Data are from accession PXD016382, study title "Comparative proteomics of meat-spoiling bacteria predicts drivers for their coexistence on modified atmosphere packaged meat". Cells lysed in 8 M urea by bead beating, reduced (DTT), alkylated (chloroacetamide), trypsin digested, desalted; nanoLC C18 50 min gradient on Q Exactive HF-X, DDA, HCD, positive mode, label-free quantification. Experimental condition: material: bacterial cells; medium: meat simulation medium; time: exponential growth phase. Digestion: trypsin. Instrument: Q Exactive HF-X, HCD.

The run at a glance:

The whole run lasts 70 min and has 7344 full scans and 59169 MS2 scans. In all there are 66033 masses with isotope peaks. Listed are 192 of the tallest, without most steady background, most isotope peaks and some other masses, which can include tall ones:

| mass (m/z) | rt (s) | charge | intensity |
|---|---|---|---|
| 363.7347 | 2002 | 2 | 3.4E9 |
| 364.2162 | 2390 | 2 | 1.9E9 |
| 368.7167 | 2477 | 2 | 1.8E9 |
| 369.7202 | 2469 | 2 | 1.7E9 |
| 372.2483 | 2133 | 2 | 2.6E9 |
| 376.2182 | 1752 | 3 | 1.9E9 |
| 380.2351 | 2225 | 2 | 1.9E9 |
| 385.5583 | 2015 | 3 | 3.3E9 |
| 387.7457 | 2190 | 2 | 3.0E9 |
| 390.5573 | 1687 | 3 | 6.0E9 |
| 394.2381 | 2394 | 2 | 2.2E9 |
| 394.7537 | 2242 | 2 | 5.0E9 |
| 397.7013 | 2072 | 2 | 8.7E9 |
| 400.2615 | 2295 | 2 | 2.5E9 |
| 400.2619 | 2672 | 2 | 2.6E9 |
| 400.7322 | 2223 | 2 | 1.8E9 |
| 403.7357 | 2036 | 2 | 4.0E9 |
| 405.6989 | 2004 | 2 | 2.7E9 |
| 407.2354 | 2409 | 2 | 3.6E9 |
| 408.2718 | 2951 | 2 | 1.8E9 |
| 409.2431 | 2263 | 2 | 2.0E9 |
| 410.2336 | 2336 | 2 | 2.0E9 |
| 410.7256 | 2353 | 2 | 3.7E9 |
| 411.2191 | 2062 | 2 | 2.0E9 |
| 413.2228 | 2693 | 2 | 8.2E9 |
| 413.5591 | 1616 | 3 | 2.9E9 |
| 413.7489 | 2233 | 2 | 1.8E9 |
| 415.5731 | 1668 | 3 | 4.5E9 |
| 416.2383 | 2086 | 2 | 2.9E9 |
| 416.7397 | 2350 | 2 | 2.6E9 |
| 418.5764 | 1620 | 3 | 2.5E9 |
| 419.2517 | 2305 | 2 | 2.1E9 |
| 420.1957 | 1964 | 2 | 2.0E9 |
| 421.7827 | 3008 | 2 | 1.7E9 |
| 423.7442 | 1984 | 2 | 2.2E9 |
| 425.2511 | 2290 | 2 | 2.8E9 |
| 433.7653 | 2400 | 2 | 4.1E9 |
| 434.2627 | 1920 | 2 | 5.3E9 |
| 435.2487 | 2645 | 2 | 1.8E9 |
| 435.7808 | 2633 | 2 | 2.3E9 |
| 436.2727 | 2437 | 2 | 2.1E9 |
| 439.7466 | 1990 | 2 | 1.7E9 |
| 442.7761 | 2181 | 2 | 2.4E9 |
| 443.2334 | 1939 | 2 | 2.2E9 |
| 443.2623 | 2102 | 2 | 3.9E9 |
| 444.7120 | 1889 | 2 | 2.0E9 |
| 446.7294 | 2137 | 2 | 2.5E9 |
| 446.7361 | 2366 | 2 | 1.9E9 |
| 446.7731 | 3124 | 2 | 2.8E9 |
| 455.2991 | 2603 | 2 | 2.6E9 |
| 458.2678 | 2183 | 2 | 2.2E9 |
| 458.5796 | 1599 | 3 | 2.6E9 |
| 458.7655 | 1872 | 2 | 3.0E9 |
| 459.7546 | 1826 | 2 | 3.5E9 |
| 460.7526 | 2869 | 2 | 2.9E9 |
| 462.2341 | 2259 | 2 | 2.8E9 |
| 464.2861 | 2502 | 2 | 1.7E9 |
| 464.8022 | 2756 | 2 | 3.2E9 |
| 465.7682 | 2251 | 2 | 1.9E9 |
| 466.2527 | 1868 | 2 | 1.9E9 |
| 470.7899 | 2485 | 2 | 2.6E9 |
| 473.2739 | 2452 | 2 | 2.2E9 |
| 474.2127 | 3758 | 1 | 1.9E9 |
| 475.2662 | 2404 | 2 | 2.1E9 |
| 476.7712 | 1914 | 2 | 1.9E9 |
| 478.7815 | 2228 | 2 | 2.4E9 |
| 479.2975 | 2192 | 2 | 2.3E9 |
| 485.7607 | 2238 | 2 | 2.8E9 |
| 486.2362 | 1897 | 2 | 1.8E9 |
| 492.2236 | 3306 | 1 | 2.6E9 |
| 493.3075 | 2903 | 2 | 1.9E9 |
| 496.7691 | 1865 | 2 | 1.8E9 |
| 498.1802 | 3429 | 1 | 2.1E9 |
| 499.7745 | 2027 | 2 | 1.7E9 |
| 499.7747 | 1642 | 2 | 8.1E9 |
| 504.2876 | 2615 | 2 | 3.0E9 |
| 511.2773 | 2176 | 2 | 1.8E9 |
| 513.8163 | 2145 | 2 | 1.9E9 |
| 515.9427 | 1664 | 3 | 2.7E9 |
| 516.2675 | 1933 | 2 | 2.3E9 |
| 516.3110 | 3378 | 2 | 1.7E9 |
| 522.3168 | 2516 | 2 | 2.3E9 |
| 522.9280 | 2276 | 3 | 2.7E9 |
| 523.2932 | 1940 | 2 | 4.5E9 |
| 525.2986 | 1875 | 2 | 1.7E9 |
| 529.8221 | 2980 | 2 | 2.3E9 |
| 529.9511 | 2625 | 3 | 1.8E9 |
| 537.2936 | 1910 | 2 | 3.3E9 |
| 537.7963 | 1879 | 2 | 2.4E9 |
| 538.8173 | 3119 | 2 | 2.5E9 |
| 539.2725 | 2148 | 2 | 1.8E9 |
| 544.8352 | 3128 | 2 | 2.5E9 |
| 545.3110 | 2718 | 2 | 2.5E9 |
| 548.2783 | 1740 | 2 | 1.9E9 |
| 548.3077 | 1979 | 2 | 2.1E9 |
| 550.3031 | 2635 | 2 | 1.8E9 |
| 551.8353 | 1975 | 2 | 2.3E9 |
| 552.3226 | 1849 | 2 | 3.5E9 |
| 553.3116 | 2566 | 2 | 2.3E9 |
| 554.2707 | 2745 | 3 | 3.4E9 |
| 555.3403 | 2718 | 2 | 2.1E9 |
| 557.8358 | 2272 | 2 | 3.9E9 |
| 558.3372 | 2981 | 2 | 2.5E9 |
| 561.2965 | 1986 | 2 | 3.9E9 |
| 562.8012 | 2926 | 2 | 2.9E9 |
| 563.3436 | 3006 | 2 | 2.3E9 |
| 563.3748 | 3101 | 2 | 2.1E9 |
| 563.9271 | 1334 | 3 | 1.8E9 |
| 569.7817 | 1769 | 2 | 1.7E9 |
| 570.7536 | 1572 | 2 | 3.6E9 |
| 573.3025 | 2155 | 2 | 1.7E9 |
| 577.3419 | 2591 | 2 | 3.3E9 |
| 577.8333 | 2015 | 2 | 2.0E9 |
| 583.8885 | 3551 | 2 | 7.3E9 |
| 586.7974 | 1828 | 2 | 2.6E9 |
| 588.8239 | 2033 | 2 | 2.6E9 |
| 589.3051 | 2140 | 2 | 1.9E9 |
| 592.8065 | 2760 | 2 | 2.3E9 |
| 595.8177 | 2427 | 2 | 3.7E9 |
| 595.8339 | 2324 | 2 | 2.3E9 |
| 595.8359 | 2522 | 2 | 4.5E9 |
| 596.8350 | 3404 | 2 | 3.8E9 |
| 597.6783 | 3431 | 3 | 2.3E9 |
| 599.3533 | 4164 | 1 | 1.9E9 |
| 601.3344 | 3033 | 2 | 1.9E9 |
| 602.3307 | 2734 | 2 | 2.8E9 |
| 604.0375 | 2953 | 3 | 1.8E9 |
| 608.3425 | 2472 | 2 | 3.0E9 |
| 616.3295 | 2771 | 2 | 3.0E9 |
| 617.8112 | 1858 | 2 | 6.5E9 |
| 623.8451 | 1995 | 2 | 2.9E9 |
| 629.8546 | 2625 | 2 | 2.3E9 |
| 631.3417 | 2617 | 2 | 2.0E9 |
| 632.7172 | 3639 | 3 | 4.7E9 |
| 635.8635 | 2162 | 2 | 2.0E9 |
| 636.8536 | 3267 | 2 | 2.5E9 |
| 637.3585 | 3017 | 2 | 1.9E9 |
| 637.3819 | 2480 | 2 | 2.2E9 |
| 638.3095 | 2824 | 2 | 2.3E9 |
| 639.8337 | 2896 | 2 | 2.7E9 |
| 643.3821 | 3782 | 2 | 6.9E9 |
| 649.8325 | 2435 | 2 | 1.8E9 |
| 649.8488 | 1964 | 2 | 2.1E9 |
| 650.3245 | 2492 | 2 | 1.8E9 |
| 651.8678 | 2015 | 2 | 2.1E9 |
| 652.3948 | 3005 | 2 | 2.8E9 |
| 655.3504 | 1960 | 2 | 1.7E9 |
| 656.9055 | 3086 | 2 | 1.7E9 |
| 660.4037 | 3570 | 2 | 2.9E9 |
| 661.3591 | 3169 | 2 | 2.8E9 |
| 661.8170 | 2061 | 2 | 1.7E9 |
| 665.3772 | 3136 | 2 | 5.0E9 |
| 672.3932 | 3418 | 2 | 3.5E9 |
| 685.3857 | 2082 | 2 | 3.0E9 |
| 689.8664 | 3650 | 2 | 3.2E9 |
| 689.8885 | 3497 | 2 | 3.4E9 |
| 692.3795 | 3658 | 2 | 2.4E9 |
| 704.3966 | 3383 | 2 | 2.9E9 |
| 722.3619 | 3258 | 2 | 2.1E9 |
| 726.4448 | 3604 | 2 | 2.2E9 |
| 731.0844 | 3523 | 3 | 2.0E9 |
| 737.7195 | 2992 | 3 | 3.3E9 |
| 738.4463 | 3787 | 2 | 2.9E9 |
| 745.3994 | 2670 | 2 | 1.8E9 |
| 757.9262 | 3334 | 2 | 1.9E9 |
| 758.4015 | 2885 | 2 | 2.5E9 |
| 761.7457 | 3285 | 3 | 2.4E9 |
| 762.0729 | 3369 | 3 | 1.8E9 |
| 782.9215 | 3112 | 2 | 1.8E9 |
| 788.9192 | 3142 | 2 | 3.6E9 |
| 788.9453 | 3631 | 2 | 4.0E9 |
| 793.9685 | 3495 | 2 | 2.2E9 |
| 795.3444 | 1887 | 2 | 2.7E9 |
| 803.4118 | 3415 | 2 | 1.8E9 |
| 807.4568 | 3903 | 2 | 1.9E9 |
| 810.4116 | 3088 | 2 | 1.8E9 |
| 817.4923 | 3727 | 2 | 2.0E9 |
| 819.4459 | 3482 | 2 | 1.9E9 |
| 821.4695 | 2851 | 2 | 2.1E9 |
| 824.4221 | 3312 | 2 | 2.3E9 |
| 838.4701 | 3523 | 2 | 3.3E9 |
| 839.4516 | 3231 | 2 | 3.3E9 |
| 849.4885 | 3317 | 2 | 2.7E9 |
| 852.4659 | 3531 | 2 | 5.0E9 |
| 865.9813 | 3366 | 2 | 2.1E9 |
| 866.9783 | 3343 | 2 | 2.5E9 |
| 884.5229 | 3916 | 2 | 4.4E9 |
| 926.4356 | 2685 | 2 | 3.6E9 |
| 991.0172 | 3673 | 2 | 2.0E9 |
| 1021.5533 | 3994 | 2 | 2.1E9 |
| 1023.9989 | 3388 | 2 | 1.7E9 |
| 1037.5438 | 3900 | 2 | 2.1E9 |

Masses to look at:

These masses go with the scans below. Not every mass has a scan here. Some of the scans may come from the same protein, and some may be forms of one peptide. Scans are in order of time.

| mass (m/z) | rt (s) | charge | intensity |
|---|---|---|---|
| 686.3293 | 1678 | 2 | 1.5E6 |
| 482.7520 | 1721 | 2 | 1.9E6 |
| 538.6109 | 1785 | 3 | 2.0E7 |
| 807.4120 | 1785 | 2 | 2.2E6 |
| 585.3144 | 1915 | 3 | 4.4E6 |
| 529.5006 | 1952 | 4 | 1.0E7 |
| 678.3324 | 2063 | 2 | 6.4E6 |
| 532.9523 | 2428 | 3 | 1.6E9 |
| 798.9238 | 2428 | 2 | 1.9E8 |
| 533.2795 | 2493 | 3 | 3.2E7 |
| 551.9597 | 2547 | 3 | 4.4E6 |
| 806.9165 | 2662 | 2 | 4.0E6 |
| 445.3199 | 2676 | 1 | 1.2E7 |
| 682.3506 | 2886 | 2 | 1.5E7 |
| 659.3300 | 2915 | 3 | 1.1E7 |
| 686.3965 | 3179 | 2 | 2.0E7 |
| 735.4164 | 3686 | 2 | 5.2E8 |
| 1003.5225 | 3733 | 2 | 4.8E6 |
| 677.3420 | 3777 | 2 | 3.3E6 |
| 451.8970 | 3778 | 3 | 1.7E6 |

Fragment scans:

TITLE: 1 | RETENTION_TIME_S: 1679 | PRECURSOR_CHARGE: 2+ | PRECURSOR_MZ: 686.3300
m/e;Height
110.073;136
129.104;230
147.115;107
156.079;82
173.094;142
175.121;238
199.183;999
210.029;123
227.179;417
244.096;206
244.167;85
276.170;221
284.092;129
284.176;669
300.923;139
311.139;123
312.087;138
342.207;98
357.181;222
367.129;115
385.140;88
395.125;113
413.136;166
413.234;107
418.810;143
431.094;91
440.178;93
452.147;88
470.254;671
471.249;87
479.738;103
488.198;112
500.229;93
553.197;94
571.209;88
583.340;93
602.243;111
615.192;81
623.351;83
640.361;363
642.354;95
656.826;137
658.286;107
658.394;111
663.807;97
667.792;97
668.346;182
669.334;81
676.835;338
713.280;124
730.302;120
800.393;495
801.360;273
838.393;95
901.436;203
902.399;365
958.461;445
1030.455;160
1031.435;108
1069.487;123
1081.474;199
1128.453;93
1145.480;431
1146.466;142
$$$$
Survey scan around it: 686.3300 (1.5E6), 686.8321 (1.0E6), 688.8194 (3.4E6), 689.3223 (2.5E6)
Top candidate: IIDGATAQNAM[+15.9949]NH (99%)
Source protein: Dihydrolipoamide acetyltransferase component of pyruvate dehydrogenase complex (pdhC, A0A2X0S2Z0)
Labelled peaks: 110.073 imm H, 156.079 y1+, 199.183 a2+, 227.179 b2+, 244.096 DGA internal, 342.207 b3+, 357.181 IDGA internal, 488.198 y4+, 602.243 y5+, 642.354 b7+, 713.280 y6-NH3+, 730.302 y6+, 838.393 y8-CH4SO+, 1030.455 y10+, 1081.474 y11-CH4SO+, 1128.453 y11-NH3+, 1145.480 y11+

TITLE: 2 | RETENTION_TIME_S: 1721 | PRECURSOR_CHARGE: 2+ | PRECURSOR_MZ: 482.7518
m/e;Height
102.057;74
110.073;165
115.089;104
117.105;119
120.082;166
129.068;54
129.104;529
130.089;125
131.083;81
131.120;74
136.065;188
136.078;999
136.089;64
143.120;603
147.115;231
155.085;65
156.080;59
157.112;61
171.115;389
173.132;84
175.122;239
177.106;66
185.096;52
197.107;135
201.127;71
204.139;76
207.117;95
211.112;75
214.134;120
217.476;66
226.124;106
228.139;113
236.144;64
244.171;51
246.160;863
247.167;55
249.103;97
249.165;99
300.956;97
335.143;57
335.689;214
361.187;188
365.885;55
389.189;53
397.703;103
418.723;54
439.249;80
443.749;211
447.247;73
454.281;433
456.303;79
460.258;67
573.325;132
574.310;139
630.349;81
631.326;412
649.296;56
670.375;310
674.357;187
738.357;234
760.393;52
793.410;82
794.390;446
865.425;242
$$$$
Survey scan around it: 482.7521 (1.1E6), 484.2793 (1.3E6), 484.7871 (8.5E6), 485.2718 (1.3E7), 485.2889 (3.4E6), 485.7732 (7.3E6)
Top candidate: VAYGNVN[+0.9840]AR (99%)
Source protein: DNA mismatch repair protein MutS (mutS, A0A1D2LYB1)
Labelled peaks: 136.078 imm Y, 143.120 a2+, 157.112 y1-H2O+, 171.115 b2+, 175.122 y1+, 246.160 y2+, 361.187 y3+, 389.189 y7-NH3++, 397.703 y7++, 460.258 y4+, 631.326 y6+, 794.390 y7+, 865.425 y8+

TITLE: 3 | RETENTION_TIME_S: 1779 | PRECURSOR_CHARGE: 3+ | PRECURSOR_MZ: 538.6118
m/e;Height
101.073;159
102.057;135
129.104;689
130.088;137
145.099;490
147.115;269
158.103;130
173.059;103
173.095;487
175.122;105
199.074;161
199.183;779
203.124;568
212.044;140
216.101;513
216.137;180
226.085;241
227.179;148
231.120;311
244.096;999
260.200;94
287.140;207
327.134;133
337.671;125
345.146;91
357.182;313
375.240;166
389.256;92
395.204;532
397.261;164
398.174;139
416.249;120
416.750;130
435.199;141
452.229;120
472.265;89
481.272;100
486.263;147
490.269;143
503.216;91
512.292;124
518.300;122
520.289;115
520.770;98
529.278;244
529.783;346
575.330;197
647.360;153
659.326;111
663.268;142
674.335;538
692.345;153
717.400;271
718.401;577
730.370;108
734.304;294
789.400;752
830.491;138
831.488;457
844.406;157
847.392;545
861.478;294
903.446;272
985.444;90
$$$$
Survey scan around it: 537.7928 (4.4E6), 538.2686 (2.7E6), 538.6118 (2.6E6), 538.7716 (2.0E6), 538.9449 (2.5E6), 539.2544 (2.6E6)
Compared with scan 1, this peptide measures about 242.17 Da heavier. Recurring here: scan 1's b2+. Moved by the same mass: scan 1's y4+ to 730.370 (y6+ here), y5+ to 844.406 (y7+ here).
Top candidate: IIDGATAQNAM[+15.9949]N[+0.9840]HIK (90%)
Source protein: Dihydrolipoamide acetyltransferase component of pyruvate dehydrogenase complex (pdhC, A0A2X0S2Z0)
Labelled peaks: 101.073 imm Q, 129.104 y1-H2O+, 130.088 y1-NH3+, 147.115 y1+, 199.183 a2+, 227.179 b2+, 260.200 y2+, 397.261 y3+, 512.292 y4+, 659.326 y5+, 730.370 y6+, 844.406 y7+

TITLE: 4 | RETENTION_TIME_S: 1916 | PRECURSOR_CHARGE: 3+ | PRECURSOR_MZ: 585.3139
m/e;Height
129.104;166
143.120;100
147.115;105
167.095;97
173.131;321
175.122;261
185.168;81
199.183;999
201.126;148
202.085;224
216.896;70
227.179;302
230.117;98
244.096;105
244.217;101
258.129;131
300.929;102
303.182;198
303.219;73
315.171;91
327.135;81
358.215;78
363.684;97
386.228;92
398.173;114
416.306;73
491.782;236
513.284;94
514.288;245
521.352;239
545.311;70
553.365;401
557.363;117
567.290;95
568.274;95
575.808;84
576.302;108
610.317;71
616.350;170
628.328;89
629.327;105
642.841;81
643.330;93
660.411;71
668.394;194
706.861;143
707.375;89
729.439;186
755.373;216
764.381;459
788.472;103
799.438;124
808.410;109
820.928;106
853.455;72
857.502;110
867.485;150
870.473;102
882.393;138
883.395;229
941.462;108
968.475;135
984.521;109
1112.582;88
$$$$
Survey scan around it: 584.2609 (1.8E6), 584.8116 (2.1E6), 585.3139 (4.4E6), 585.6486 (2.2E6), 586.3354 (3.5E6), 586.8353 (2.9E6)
Relative to scan 3, this peptide measures about 140.11 Da heavier. Shared peaks include scan 3's b2+. Moved by the same mass: scan 3's y5+ to 799.438 (y6+ here), y6+ to 870.473 (y7+ here), y7+ to 984.521 (y8+ here).
Top candidate: IIDGATAQNAMN[+0.9840]HIKR (99%)
Source protein: Dihydrolipoamide acetyltransferase component of pyruvate dehydrogenase complex (pdhC, A0A2X0S2Z0)
Labelled peaks: 175.122 y1+, 199.183 a2+, 227.179 b2+, 230.117 GAT internal, 244.096 DGA internal, 303.219 y2+, 416.306 y3+, 553.365 y4+, 642.841 y11++, 668.394 y5+, 706.861 y13++, 755.373 y14-H2O++, 764.381 y14++, 799.438 y6+, 820.928 y15++, 853.455 y7-NH3+, 870.473 y7+, 984.521 y8+, 1112.582 y9+

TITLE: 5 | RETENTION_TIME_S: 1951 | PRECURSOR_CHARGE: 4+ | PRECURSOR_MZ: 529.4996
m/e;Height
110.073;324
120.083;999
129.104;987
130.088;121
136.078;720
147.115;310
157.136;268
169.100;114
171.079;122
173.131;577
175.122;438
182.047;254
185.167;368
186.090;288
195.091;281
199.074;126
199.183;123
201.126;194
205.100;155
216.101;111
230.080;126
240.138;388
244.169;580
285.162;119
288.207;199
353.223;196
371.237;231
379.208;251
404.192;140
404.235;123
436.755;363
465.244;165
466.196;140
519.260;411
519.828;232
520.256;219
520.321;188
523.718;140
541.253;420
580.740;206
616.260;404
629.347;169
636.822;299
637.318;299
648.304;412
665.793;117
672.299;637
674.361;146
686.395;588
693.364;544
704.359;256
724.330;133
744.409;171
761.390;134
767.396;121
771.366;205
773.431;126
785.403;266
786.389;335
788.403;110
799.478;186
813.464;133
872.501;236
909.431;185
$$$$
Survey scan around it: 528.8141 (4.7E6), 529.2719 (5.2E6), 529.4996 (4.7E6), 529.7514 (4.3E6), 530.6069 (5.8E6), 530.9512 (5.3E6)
Top candidate: VLGHQSYVANDC[+57.0215]VMHNDR (99%)
Source protein: DNA mismatch repair protein MutS (mutS, A0A1D2LYB1)
Labelled peaks: 110.073 imm H, 136.078 imm Y, 175.122 y1+, 185.167 a2+, 404.192 y3+, 466.196 y7++, 523.718 y8++, 541.253 y4+, 580.740 y9++, 616.260 y10++, 665.793 y11++, 672.299 y5+, 767.396 b7-H2O+, 771.366 y6+, 785.403 b7+

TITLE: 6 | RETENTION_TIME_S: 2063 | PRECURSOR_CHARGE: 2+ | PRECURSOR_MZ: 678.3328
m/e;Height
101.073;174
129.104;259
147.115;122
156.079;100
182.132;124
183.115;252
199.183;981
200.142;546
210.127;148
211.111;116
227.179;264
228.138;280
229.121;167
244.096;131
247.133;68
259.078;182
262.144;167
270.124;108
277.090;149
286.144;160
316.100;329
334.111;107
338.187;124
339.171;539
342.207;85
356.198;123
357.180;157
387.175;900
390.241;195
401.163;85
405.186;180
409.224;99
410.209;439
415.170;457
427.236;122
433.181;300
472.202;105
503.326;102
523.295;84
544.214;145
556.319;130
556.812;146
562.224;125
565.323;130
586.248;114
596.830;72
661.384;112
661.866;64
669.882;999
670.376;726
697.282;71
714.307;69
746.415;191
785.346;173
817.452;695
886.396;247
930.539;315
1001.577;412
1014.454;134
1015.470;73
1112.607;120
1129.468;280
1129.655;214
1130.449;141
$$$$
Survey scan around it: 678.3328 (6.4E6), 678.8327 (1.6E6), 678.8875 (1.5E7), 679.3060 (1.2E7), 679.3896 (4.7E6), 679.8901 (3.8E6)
Against scan 1, the neutral mass is about 15.99 Da lighter. Recurring here: scan 1's b2+, b3+ and y1+. Shifted by that mass: that scan's y4+ to 472.202, y5+ to 586.248, y6+ to 714.307, y10+ to 1014.454.
Top candidate: IIDGATAQNAMNH (99%)
Source protein: Dihydrolipoamide acetyltransferase component of pyruvate dehydrogenase complex (pdhC, A0A2X0S2Z0)
Labelled peaks: 101.073 imm Q, 156.079 y1+, 199.183 a2+, 227.179 b2+, 270.124 y2+, 342.207 b3+, 401.163 y3+, 472.202 y4+, 586.248 y5+, 697.282 y6-NH3+, 714.307 y6+, 785.346 y7+, 886.396 y8+, 1014.454 y10+

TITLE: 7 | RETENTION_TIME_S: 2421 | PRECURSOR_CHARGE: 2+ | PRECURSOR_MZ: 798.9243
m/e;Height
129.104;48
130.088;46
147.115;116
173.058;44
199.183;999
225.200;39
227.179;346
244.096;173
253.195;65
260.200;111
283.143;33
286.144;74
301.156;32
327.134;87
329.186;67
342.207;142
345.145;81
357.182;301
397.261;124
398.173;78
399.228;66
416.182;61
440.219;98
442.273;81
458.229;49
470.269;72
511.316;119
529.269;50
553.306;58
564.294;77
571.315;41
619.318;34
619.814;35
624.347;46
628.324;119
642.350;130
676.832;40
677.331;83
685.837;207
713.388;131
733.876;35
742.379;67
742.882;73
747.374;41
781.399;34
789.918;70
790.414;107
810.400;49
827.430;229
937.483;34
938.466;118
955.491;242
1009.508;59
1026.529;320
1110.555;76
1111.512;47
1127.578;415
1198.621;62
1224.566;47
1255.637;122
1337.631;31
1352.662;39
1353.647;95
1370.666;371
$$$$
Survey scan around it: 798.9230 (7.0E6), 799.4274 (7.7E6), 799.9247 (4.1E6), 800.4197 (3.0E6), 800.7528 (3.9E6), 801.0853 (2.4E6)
Compared with scan 6, the neutral mass is about 241.18 Da heavier. The peaks in common include that scan's b2+ and b3+. Moved by the same mass: that scan's y1+ to 397.261 (y3+ here), y4+ to 713.388 (y6+ here), y5+ to 827.430 (y7+ here), y7+ to 1026.529 (y9+ here), y8+ to 1127.578 (y10+ here).
Top candidate: IIDGATAQNAMNHIK (99%)
Source protein: Dihydrolipoamide acetyltransferase component of pyruvate dehydrogenase complex (pdhC, A0A2X0S2Z0)
Labelled peaks: 129.104 y1-H2O+, 130.088 y1-NH3+, 147.115 y1+, 173.058 DG internal, 199.183 a2+, 227.179 b2+, 244.096 DGA internal, 260.200 y2+, 283.143 TAQ-H2O internal, 286.144 IDG internal, 301.156 TAQ internal, 342.207 b3+, 345.145 DGAT internal, 357.182 IDGA internal, 397.261 y3+, 399.228 b4+, 442.273 a5+, 470.269 b5+, 553.306 b6-H2O+, 564.294 y10++, 571.315 b6+, 619.318 y12-H2O++, 619.814 y12-NH3++, 624.347 b7-H2O+, 628.324 y12++, 642.350 b7+, 676.832 y13-H2O++, 677.331 y13-NH3++, 685.837 y13++, 713.388 y6+, 742.379 y14++, 742.882 y14++ isotope, 789.918 parent-H2O++, 790.414 parent-NH3++, 810.400 y7-NH3+, 827.430 y7+, 937.483 b10-H2O+, 938.466 b10-NH3+, 955.491 b10+, 1009.508 y9-NH3+, 1026.529 y9+, 1110.555 y10-NH3+, 1127.578 y10+, 1198.621 y11+, 1255.637 y12+, 1352.662 y13-H2O+, 1353.647 y13-NH3+, 1370.666 y13+

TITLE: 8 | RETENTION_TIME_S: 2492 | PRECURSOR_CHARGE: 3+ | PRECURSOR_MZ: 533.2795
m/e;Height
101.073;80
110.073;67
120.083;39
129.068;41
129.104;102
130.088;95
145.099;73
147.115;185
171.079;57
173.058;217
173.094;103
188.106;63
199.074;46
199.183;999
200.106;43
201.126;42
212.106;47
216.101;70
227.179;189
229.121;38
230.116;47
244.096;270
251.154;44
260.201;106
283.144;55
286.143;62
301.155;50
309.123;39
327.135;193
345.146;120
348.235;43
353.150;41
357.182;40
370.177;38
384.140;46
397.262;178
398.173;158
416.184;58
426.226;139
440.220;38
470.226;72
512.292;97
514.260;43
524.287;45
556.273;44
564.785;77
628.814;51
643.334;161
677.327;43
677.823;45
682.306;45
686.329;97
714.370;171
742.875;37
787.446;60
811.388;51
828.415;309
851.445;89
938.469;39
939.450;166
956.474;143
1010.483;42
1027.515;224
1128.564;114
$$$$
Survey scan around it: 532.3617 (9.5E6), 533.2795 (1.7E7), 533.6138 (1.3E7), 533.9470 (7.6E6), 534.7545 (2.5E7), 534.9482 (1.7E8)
Relative to scan 7, the neutral mass is about 0.98 Da heavier. Recurring here: scan 7's b2+, y1+, y2+ and y3+. Shifted by that mass, divided by the ion's charge: scan 7's y6+ to 714.370, y7+ to 828.415, y9+ to 1027.515, y10+ to 1128.564, y10++ to 564.785.
Top candidate: IIDGATAQNAMN[+0.9840]HIK (99%)
Source protein: Dihydrolipoamide acetyltransferase component of pyruvate dehydrogenase complex (pdhC, A0A2X0S2Z0)
Labelled peaks: 101.073 imm Q, 110.073 imm H, 129.068 GA internal, 129.104 y1-H2O+, 130.088 y1-NH3+, 145.099 AT-CO internal, 147.115 y1+, 173.058 DG internal, 173.094 AT internal, 199.183 a2+, 200.106 AQ internal, 201.126 ID-CO internal, 212.106 GAT-H2O internal, 227.179 b2+, 229.121 ID internal, 230.116 GAT internal, 244.096 DGA internal, 251.154 HI internal, 260.201 y2+, 283.144 TAQ-H2O internal, 286.143 IDG internal, 301.155 TAQ internal, 345.146 DGAT internal, 357.182 IDGA internal, 384.140 MN[+0.9840]H internal, 397.262 y3+, 470.226 y8-NH3++, 512.292 y4+, 514.260 y9++, 556.273 y10-NH3++, 564.785 y10++, 628.814 y12++, 643.334 y5+, 677.327 y13-H2O++, 677.823 y13-NH3++, 686.329 y13++, 714.370 y6+, 742.875 y14++, 811.388 y7-NH3+, 828.415 y7+, 938.469 b10-NH3+, 939.450 y8-NH3+, 956.474 y8+, 1010.483 y9-NH3+, 1027.515 y9+, 1128.564 y10+

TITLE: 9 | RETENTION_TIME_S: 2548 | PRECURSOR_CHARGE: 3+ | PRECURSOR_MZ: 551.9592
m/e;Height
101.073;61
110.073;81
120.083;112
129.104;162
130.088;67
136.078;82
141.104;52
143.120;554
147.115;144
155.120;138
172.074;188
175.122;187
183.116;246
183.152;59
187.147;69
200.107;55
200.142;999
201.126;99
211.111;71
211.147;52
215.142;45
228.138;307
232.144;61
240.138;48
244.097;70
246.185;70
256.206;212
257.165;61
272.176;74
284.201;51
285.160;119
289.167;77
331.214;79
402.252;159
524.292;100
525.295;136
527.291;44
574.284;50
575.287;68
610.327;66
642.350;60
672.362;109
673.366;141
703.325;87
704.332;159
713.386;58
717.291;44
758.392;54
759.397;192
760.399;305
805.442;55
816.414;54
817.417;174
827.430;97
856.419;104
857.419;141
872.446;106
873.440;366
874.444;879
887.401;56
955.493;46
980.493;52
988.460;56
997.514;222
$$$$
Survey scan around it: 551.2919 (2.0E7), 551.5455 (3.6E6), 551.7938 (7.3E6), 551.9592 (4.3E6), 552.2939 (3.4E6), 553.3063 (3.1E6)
Against scan 7, the neutral mass is about 57.02 Da heavier. Recurring here: that scan's y1+ and y6+. Moved by the same mass: that scan's b2+ to 284.201, b5+ to 527.291.
Top candidate: [+57.0215]-IIDGATAQNAMNHIK (70%)
Source protein: Dihydrolipoamide acetyltransferase component of pyruvate dehydrogenase complex (pdhC, A0A2X0S2Z0), if the peptide is right
Labelled peaks: 101.073 imm Q, 110.073 imm H, 129.104 y1-H2O+, 130.088 y1-NH3+, 143.120 a1+, 147.115 y1+, 256.206 a2+, 284.201 b2+, 527.291 b5+, 610.327 b6-H2O+, 642.350 y5+, 713.386 y6+, 827.430 parent++, 955.493 y8+

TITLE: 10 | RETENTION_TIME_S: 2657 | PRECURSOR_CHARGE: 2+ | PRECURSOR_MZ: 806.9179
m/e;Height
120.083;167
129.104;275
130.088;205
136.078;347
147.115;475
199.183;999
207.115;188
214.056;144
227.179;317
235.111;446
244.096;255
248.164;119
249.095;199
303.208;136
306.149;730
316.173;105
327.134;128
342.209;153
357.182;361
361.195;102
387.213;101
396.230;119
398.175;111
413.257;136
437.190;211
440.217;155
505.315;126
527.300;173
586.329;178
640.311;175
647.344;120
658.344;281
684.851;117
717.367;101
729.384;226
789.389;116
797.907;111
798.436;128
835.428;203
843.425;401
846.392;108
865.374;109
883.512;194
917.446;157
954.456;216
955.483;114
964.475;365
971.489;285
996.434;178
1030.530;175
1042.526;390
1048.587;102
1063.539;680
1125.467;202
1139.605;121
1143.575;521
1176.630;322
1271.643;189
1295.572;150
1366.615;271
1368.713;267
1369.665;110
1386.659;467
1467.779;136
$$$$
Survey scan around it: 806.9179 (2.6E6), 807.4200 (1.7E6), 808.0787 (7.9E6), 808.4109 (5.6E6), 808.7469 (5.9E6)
Relative to scan 3, the neutral mass is about 0.99 Da lighter. Recurring here: that scan's b2+ and y1+. Shifted by that mass: scan 3's y5+ to 658.344, y6+ to 729.384, y7+ to 843.425.
Top candidate: IIDGATAQNAMNH[+15.9949]IK (75%)
Source protein: Dihydrolipoamide acetyltransferase component of pyruvate dehydrogenase complex (pdhC, A0A2X0S2Z0), if the peptide is right
Labelled peaks: 129.104 y1-H2O+, 130.088 y1-NH3+, 147.115 y1+, 199.183 a2+, 227.179 b2+, 244.096 DGA internal, 342.209 b3+, 357.182 IDGA internal, 396.230 y3-NH3+, 413.257 y3+, 527.300 y4+, 658.344 y5+, 729.384 y6+, 797.907 parent-H2O++, 843.425 y7+, 954.456 y8-NH3+, 971.489 y8+, 1042.526 y9+, 1143.575 y10+, 1271.643 y12+, 1386.659 y13+

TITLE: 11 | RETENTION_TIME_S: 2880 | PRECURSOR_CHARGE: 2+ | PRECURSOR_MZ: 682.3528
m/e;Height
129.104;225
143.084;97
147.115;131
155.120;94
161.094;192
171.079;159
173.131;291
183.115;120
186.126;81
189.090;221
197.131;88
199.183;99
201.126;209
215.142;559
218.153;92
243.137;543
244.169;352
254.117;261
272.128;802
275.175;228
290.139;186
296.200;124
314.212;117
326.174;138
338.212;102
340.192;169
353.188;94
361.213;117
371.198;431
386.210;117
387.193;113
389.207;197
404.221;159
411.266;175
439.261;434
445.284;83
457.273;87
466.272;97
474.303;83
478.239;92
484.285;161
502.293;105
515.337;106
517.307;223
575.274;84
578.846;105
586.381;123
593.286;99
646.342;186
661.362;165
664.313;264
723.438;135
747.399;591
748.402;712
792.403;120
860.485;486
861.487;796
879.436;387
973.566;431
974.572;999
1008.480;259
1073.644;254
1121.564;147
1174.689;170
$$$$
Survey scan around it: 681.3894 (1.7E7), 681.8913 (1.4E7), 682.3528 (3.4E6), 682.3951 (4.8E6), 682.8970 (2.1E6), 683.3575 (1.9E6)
Top candidate: ELLESMTDANLK (99%)
Source protein: DNA mismatch repair protein MutS (mutS, A0A1D2LYB1)
Labelled peaks: 129.104 y1-H2O+, 147.115 y1+, 215.142 a2+, 243.137 b2+, 338.212 b3-H2O+, 445.284 y4+, 661.362 y6+, 792.403 y7+, 879.436 y8+, 1008.480 y9+, 1121.564 y10+
Likely co-fragmented peptide: TSTVLITELQEK [z=2] - 189.090 b2+, 290.139 b3+, 389.207 b4+, 404.221 y3+, 502.293 b5+, 517.307 y4+, 747.399 y6+, 860.485 y7+, 973.566 y8+

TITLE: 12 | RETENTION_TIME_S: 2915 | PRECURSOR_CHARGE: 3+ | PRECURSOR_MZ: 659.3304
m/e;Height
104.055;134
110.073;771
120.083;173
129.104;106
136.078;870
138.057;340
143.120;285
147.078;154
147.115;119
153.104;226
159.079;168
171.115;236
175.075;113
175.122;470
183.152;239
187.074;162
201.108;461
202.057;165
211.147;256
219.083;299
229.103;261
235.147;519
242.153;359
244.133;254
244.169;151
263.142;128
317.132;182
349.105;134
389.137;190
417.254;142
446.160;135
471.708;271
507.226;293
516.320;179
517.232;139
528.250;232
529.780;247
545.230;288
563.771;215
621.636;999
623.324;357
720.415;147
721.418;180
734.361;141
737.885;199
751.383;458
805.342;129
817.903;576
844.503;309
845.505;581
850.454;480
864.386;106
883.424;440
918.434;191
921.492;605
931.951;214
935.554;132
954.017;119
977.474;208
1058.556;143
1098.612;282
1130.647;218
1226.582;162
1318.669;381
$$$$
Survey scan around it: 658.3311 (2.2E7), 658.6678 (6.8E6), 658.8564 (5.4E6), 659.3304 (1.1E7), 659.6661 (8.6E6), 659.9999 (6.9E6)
Top candidate: IPMC[+57.0215]GVPYHAVQGYIDR (99%)
Source protein: DNA mismatch repair protein MutS (mutS, A0A1D2LYB1)
Labelled peaks: 104.055 imm M, 110.073 imm H, 136.078 imm Y, 143.120 AV-CO internal, 171.115 AV internal, 175.122 y1+, 183.152 a2+, 201.108 PM-CO internal, 211.147 b2+, 229.103 PM internal, 317.132 C[+57.0215]GV internal, 349.105 MC[+57.0215]G internal, 389.137 PMC[+57.0215] internal, 446.160 PMC[+57.0215]G internal, 528.250 b9++, 529.780 y9++, 545.230 PMC[+57.0215]GV internal, 563.771 b10++, 621.636 y16+++, 623.324 y5+, 734.361 y6-NH3+, 737.885 y13++, 751.383 y6+, 817.903 y14++, 850.454 y7+, 883.424 y15++, 918.434 b8+, 921.492 y8+, 931.951 y16++, 1058.556 y9+, 1318.669 y11+

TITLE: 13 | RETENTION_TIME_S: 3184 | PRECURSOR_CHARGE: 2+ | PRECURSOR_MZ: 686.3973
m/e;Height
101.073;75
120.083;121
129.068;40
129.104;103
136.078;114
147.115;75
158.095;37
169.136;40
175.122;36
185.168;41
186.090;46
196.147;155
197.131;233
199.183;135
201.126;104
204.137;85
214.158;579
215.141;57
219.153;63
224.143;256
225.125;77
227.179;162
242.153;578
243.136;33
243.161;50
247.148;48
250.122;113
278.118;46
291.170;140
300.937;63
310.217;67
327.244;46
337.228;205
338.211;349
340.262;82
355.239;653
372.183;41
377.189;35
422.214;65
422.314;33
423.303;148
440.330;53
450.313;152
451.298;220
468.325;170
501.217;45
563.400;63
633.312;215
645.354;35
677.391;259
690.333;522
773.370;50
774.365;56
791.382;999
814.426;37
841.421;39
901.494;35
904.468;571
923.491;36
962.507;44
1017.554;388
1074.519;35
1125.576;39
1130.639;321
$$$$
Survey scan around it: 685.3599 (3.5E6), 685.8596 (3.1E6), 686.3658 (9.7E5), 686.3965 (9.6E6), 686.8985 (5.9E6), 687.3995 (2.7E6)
Top candidate: QLLLITGPNMSGK (99%)
Source protein: DNA mismatch repair protein MutS (mutS, A0A1D2LYB1)
Labelled peaks: 101.073 a1+, 129.104 y1-H2O+, 147.115 y1+, 197.131 IT-H2O internal, 199.183 LL-CO internal, 204.137 y2+, 214.158 a2+, 215.141 IT internal, 224.143 b2-H2O+, 225.125 b2-NH3+, 227.179 LL internal, 242.153 b2+, 291.170 y3+, 327.244 a3+, 337.228 b3-H2O+, 338.211 b3-NH3+, 340.262 LLL internal, 355.239 b3+, 422.214 y4+, 440.330 a4+, 450.313 b4-H2O+, 451.298 b4-NH3+, 468.325 b4+, 563.400 b5-H2O+, 633.312 y6+, 677.391 parent-H2O++, 690.333 y7+, 773.370 y8-H2O+, 791.382 y8+, 904.468 y9+, 1017.554 y10+, 1130.639 y11+

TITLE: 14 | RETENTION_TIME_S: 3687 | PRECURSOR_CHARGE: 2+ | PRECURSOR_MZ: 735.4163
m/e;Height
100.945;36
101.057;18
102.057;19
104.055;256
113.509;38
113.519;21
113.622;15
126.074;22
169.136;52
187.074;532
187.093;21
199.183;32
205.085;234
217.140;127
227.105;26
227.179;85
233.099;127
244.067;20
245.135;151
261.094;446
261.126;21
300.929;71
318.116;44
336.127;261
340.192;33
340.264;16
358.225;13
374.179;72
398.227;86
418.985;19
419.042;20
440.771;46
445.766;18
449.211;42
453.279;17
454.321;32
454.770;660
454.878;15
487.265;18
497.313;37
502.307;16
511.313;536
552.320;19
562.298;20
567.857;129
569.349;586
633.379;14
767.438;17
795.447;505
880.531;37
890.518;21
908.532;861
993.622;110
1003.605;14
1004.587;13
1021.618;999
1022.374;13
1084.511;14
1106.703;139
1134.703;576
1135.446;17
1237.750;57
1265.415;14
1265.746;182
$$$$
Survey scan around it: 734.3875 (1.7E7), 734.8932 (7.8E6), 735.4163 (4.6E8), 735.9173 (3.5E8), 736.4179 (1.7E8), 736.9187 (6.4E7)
Top candidate: RLLADPELLLMEG (99%)
Source protein: Dihydrolipoamide acetyltransferase component of pyruvate dehydrogenase complex (pdhC, A0A2X0S2Z0)
Labelled peaks: 102.057 imm E, 104.055 imm M, 187.074 y2-H2O+, 199.183 LL-CO internal, 205.085 y2+, 217.140 LM-CO internal, 227.105 PE internal, 227.179 LL internal, 233.099 ME-CO internal, 245.135 LM internal, 261.094 ME internal, 318.116 y3-H2O+, 336.127 y3+, 340.192 PEL internal, 340.264 LLL internal, 374.179 LME internal, 398.227 b7++, 445.766 b8-H2O++, 449.211 y4+, 453.279 PELL internal, 454.321 b4+, 454.770 b8++, 487.265 LLME internal, 502.307 b9-H2O++, 511.313 b9++, 552.320 b5-NH3+, 562.298 y5+, 567.857 b10++, 569.349 b5+, 633.379 b11++, 795.447 b7+, 890.518 b8-H2O+, 908.532 b8+, 993.622 a9+, 1003.605 b9-H2O+, 1004.587 b9-NH3+, 1021.618 b9+, 1106.703 a10+, 1134.703 b10+, 1237.750 a11+, 1265.746 b11+

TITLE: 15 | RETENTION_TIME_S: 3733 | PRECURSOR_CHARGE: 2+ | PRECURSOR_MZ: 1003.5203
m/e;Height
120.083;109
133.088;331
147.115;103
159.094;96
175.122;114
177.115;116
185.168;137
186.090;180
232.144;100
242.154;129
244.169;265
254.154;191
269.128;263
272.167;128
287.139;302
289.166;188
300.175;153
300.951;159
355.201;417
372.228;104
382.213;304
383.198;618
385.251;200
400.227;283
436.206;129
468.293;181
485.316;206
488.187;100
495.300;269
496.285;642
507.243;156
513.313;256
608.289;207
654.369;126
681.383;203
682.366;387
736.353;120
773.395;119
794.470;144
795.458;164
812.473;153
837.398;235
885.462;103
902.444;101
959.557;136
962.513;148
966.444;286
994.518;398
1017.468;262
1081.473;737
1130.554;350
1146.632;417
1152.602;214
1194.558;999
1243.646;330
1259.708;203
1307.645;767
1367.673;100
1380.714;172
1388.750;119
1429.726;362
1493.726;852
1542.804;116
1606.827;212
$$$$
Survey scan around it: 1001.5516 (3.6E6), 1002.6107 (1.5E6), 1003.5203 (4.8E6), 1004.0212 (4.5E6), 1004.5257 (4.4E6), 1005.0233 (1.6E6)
Top candidate: QGTLLWLLDETQTAM[+15.9949]GGR (99%)
Source protein: DNA mismatch repair protein MutS (mutS, A0A1D2LYB1)
Labelled peaks: 159.094 imm W, 175.122 y1+, 186.090 b2+, 232.144 y2+, 254.154 GTL-H2O internal, 269.128 b3-H2O+, 272.167 GTL internal, 287.139 b3+, 289.166 y3+, 300.175 LW internal, 372.228 a4+, 382.213 b4-H2O+, 383.198 b4-NH3+, 385.251 GTLL internal, 400.227 b4+, 436.206 y4+, 485.316 a5+, 495.300 b5-H2O+, 496.285 b5-NH3+, 507.243 y5+, 513.313 b5+, 608.289 y6+, 681.383 b6-H2O+, 682.366 b6-NH3+, 736.353 y7+, 773.395 y8-CH4SO+, 794.470 b7-H2O+, 795.458 b7-NH3+, 812.473 b7+, 837.398 y8+, 902.444 y9-CH4SO+, 966.444 y9+, 994.518 parent-H2O++, 1017.468 y10-CH4SO+, 1081.473 y10+, 1130.554 y11-CH4SO+, 1152.602 b10-NH3+, 1194.558 y11+, 1243.646 y12-CH4SO+, 1307.645 y12+, 1429.726 y13-CH4SO+, 1493.726 y13+, 1542.804 y14-CH4SO+, 1606.827 y14+

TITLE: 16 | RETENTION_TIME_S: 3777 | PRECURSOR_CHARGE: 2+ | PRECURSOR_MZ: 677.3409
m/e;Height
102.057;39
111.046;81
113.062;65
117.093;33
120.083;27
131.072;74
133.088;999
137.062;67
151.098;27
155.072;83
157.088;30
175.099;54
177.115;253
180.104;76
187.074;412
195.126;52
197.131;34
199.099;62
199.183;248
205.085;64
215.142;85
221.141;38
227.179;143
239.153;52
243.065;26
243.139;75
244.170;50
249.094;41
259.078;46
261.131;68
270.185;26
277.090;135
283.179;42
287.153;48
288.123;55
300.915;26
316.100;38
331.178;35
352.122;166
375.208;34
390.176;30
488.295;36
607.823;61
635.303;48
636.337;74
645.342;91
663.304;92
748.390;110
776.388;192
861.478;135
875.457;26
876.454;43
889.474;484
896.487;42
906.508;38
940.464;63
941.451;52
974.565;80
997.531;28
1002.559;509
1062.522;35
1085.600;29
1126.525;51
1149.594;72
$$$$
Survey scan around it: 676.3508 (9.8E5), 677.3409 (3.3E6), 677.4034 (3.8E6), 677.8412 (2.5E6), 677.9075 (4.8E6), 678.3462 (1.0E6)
Top candidate: LLADPELLLM[+15.9949]EG with an aluminium ion in place of three protons (+23.958 Da); the site is not settled (90%)
Source protein: Dihydrolipoamide acetyltransferase component of pyruvate dehydrogenase complex (pdhC, A0A2X0S2Z0)
Labelled peaks: 102.057 imm E, 187.074 y2-H2O+, 199.183 a2+, 205.085 y2+, 227.179 b2+, 288.123 y3-CH4SO+, 352.122 y3+, 390.176 LM[+15.9949]E internal, 635.303 a6+, 645.342 parent-CH4SO++, 663.304 b6+, 748.390 a7+, 776.388 b7+, 861.478 a8+, 889.474 b8+, 974.565 a9+, 1002.559 b9+, 1085.600 b10-CH4SO+, 1149.594 b10+

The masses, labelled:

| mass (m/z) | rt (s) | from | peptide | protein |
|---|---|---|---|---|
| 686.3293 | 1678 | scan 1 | IIDGATAQNAM[+15.9949]NH | pdhC |
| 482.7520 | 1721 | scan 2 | VAYGNVN[+0.9840]AR | mutS |
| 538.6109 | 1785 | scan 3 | IIDGATAQNAM[+15.9949]N[+0.9840]HIK | pdhC |
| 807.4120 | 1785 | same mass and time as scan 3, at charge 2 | IIDGATAQNAM[+15.9949]N[+0.9840]HIK | pdhC |
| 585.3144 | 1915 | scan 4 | IIDGATAQNAMN[+0.9840]HIKR | pdhC |
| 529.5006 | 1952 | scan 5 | VLGHQSYVANDC[+57.0215]VMHNDR | mutS |
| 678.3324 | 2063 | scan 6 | IIDGATAQNAMNH | pdhC |
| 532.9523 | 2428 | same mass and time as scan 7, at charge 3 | IIDGATAQNAMNHIK | pdhC |
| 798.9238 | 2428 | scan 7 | IIDGATAQNAMNHIK | pdhC |
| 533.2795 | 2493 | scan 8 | IIDGATAQNAMN[+0.9840]HIK | pdhC |
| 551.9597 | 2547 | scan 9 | [+57.0215]-IIDGATAQNAMNHIK (uncertain) | pdhC, if the peptide is right |
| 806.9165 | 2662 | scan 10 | IIDGATAQNAMNH[+15.9949]IK (uncertain) | pdhC, if the peptide is right |
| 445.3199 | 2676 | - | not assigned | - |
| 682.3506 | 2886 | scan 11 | ELLESMTDANLK | mutS |
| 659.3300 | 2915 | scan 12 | IPMC[+57.0215]GVPYHAVQGYIDR | mutS |
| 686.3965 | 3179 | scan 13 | QLLLITGPNMSGK | mutS |
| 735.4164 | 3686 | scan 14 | RLLADPELLLMEG | pdhC |
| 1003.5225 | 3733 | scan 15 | QGTLLWLLDETQTAM[+15.9949]GGR | mutS |
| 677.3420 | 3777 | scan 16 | LLADPELLLM[+15.9949]EG and an aluminium ion in place of three protons (+23.958 Da), position not fixed by the fragments | pdhC |
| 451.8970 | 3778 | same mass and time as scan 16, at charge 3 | LLADPELLLM[+15.9949]EG + an aluminium ion in place of three protons (+23.958 Da) (site open) | pdhC |

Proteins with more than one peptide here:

- Scans 1, 3, 4, 6, 7, 8, 14 and 16: 5 peptides of Dihydrolipoamide acetyltransferase component of pyruvate dehydrogenase complex (pdhC, A0A2X0S2Z0). These scans cover residues 412-439 of its 439 residues. Scans 9 and 10 may belong here too.
- Scans 2, 5, 11, 12, 13 and 15: 6 peptides of DNA mismatch repair protein MutS (mutS, A0A1D2LYB1). These scans cover residues 59-75, 275-292, 345-353, 370-381 and 582-612 of its 882 residues.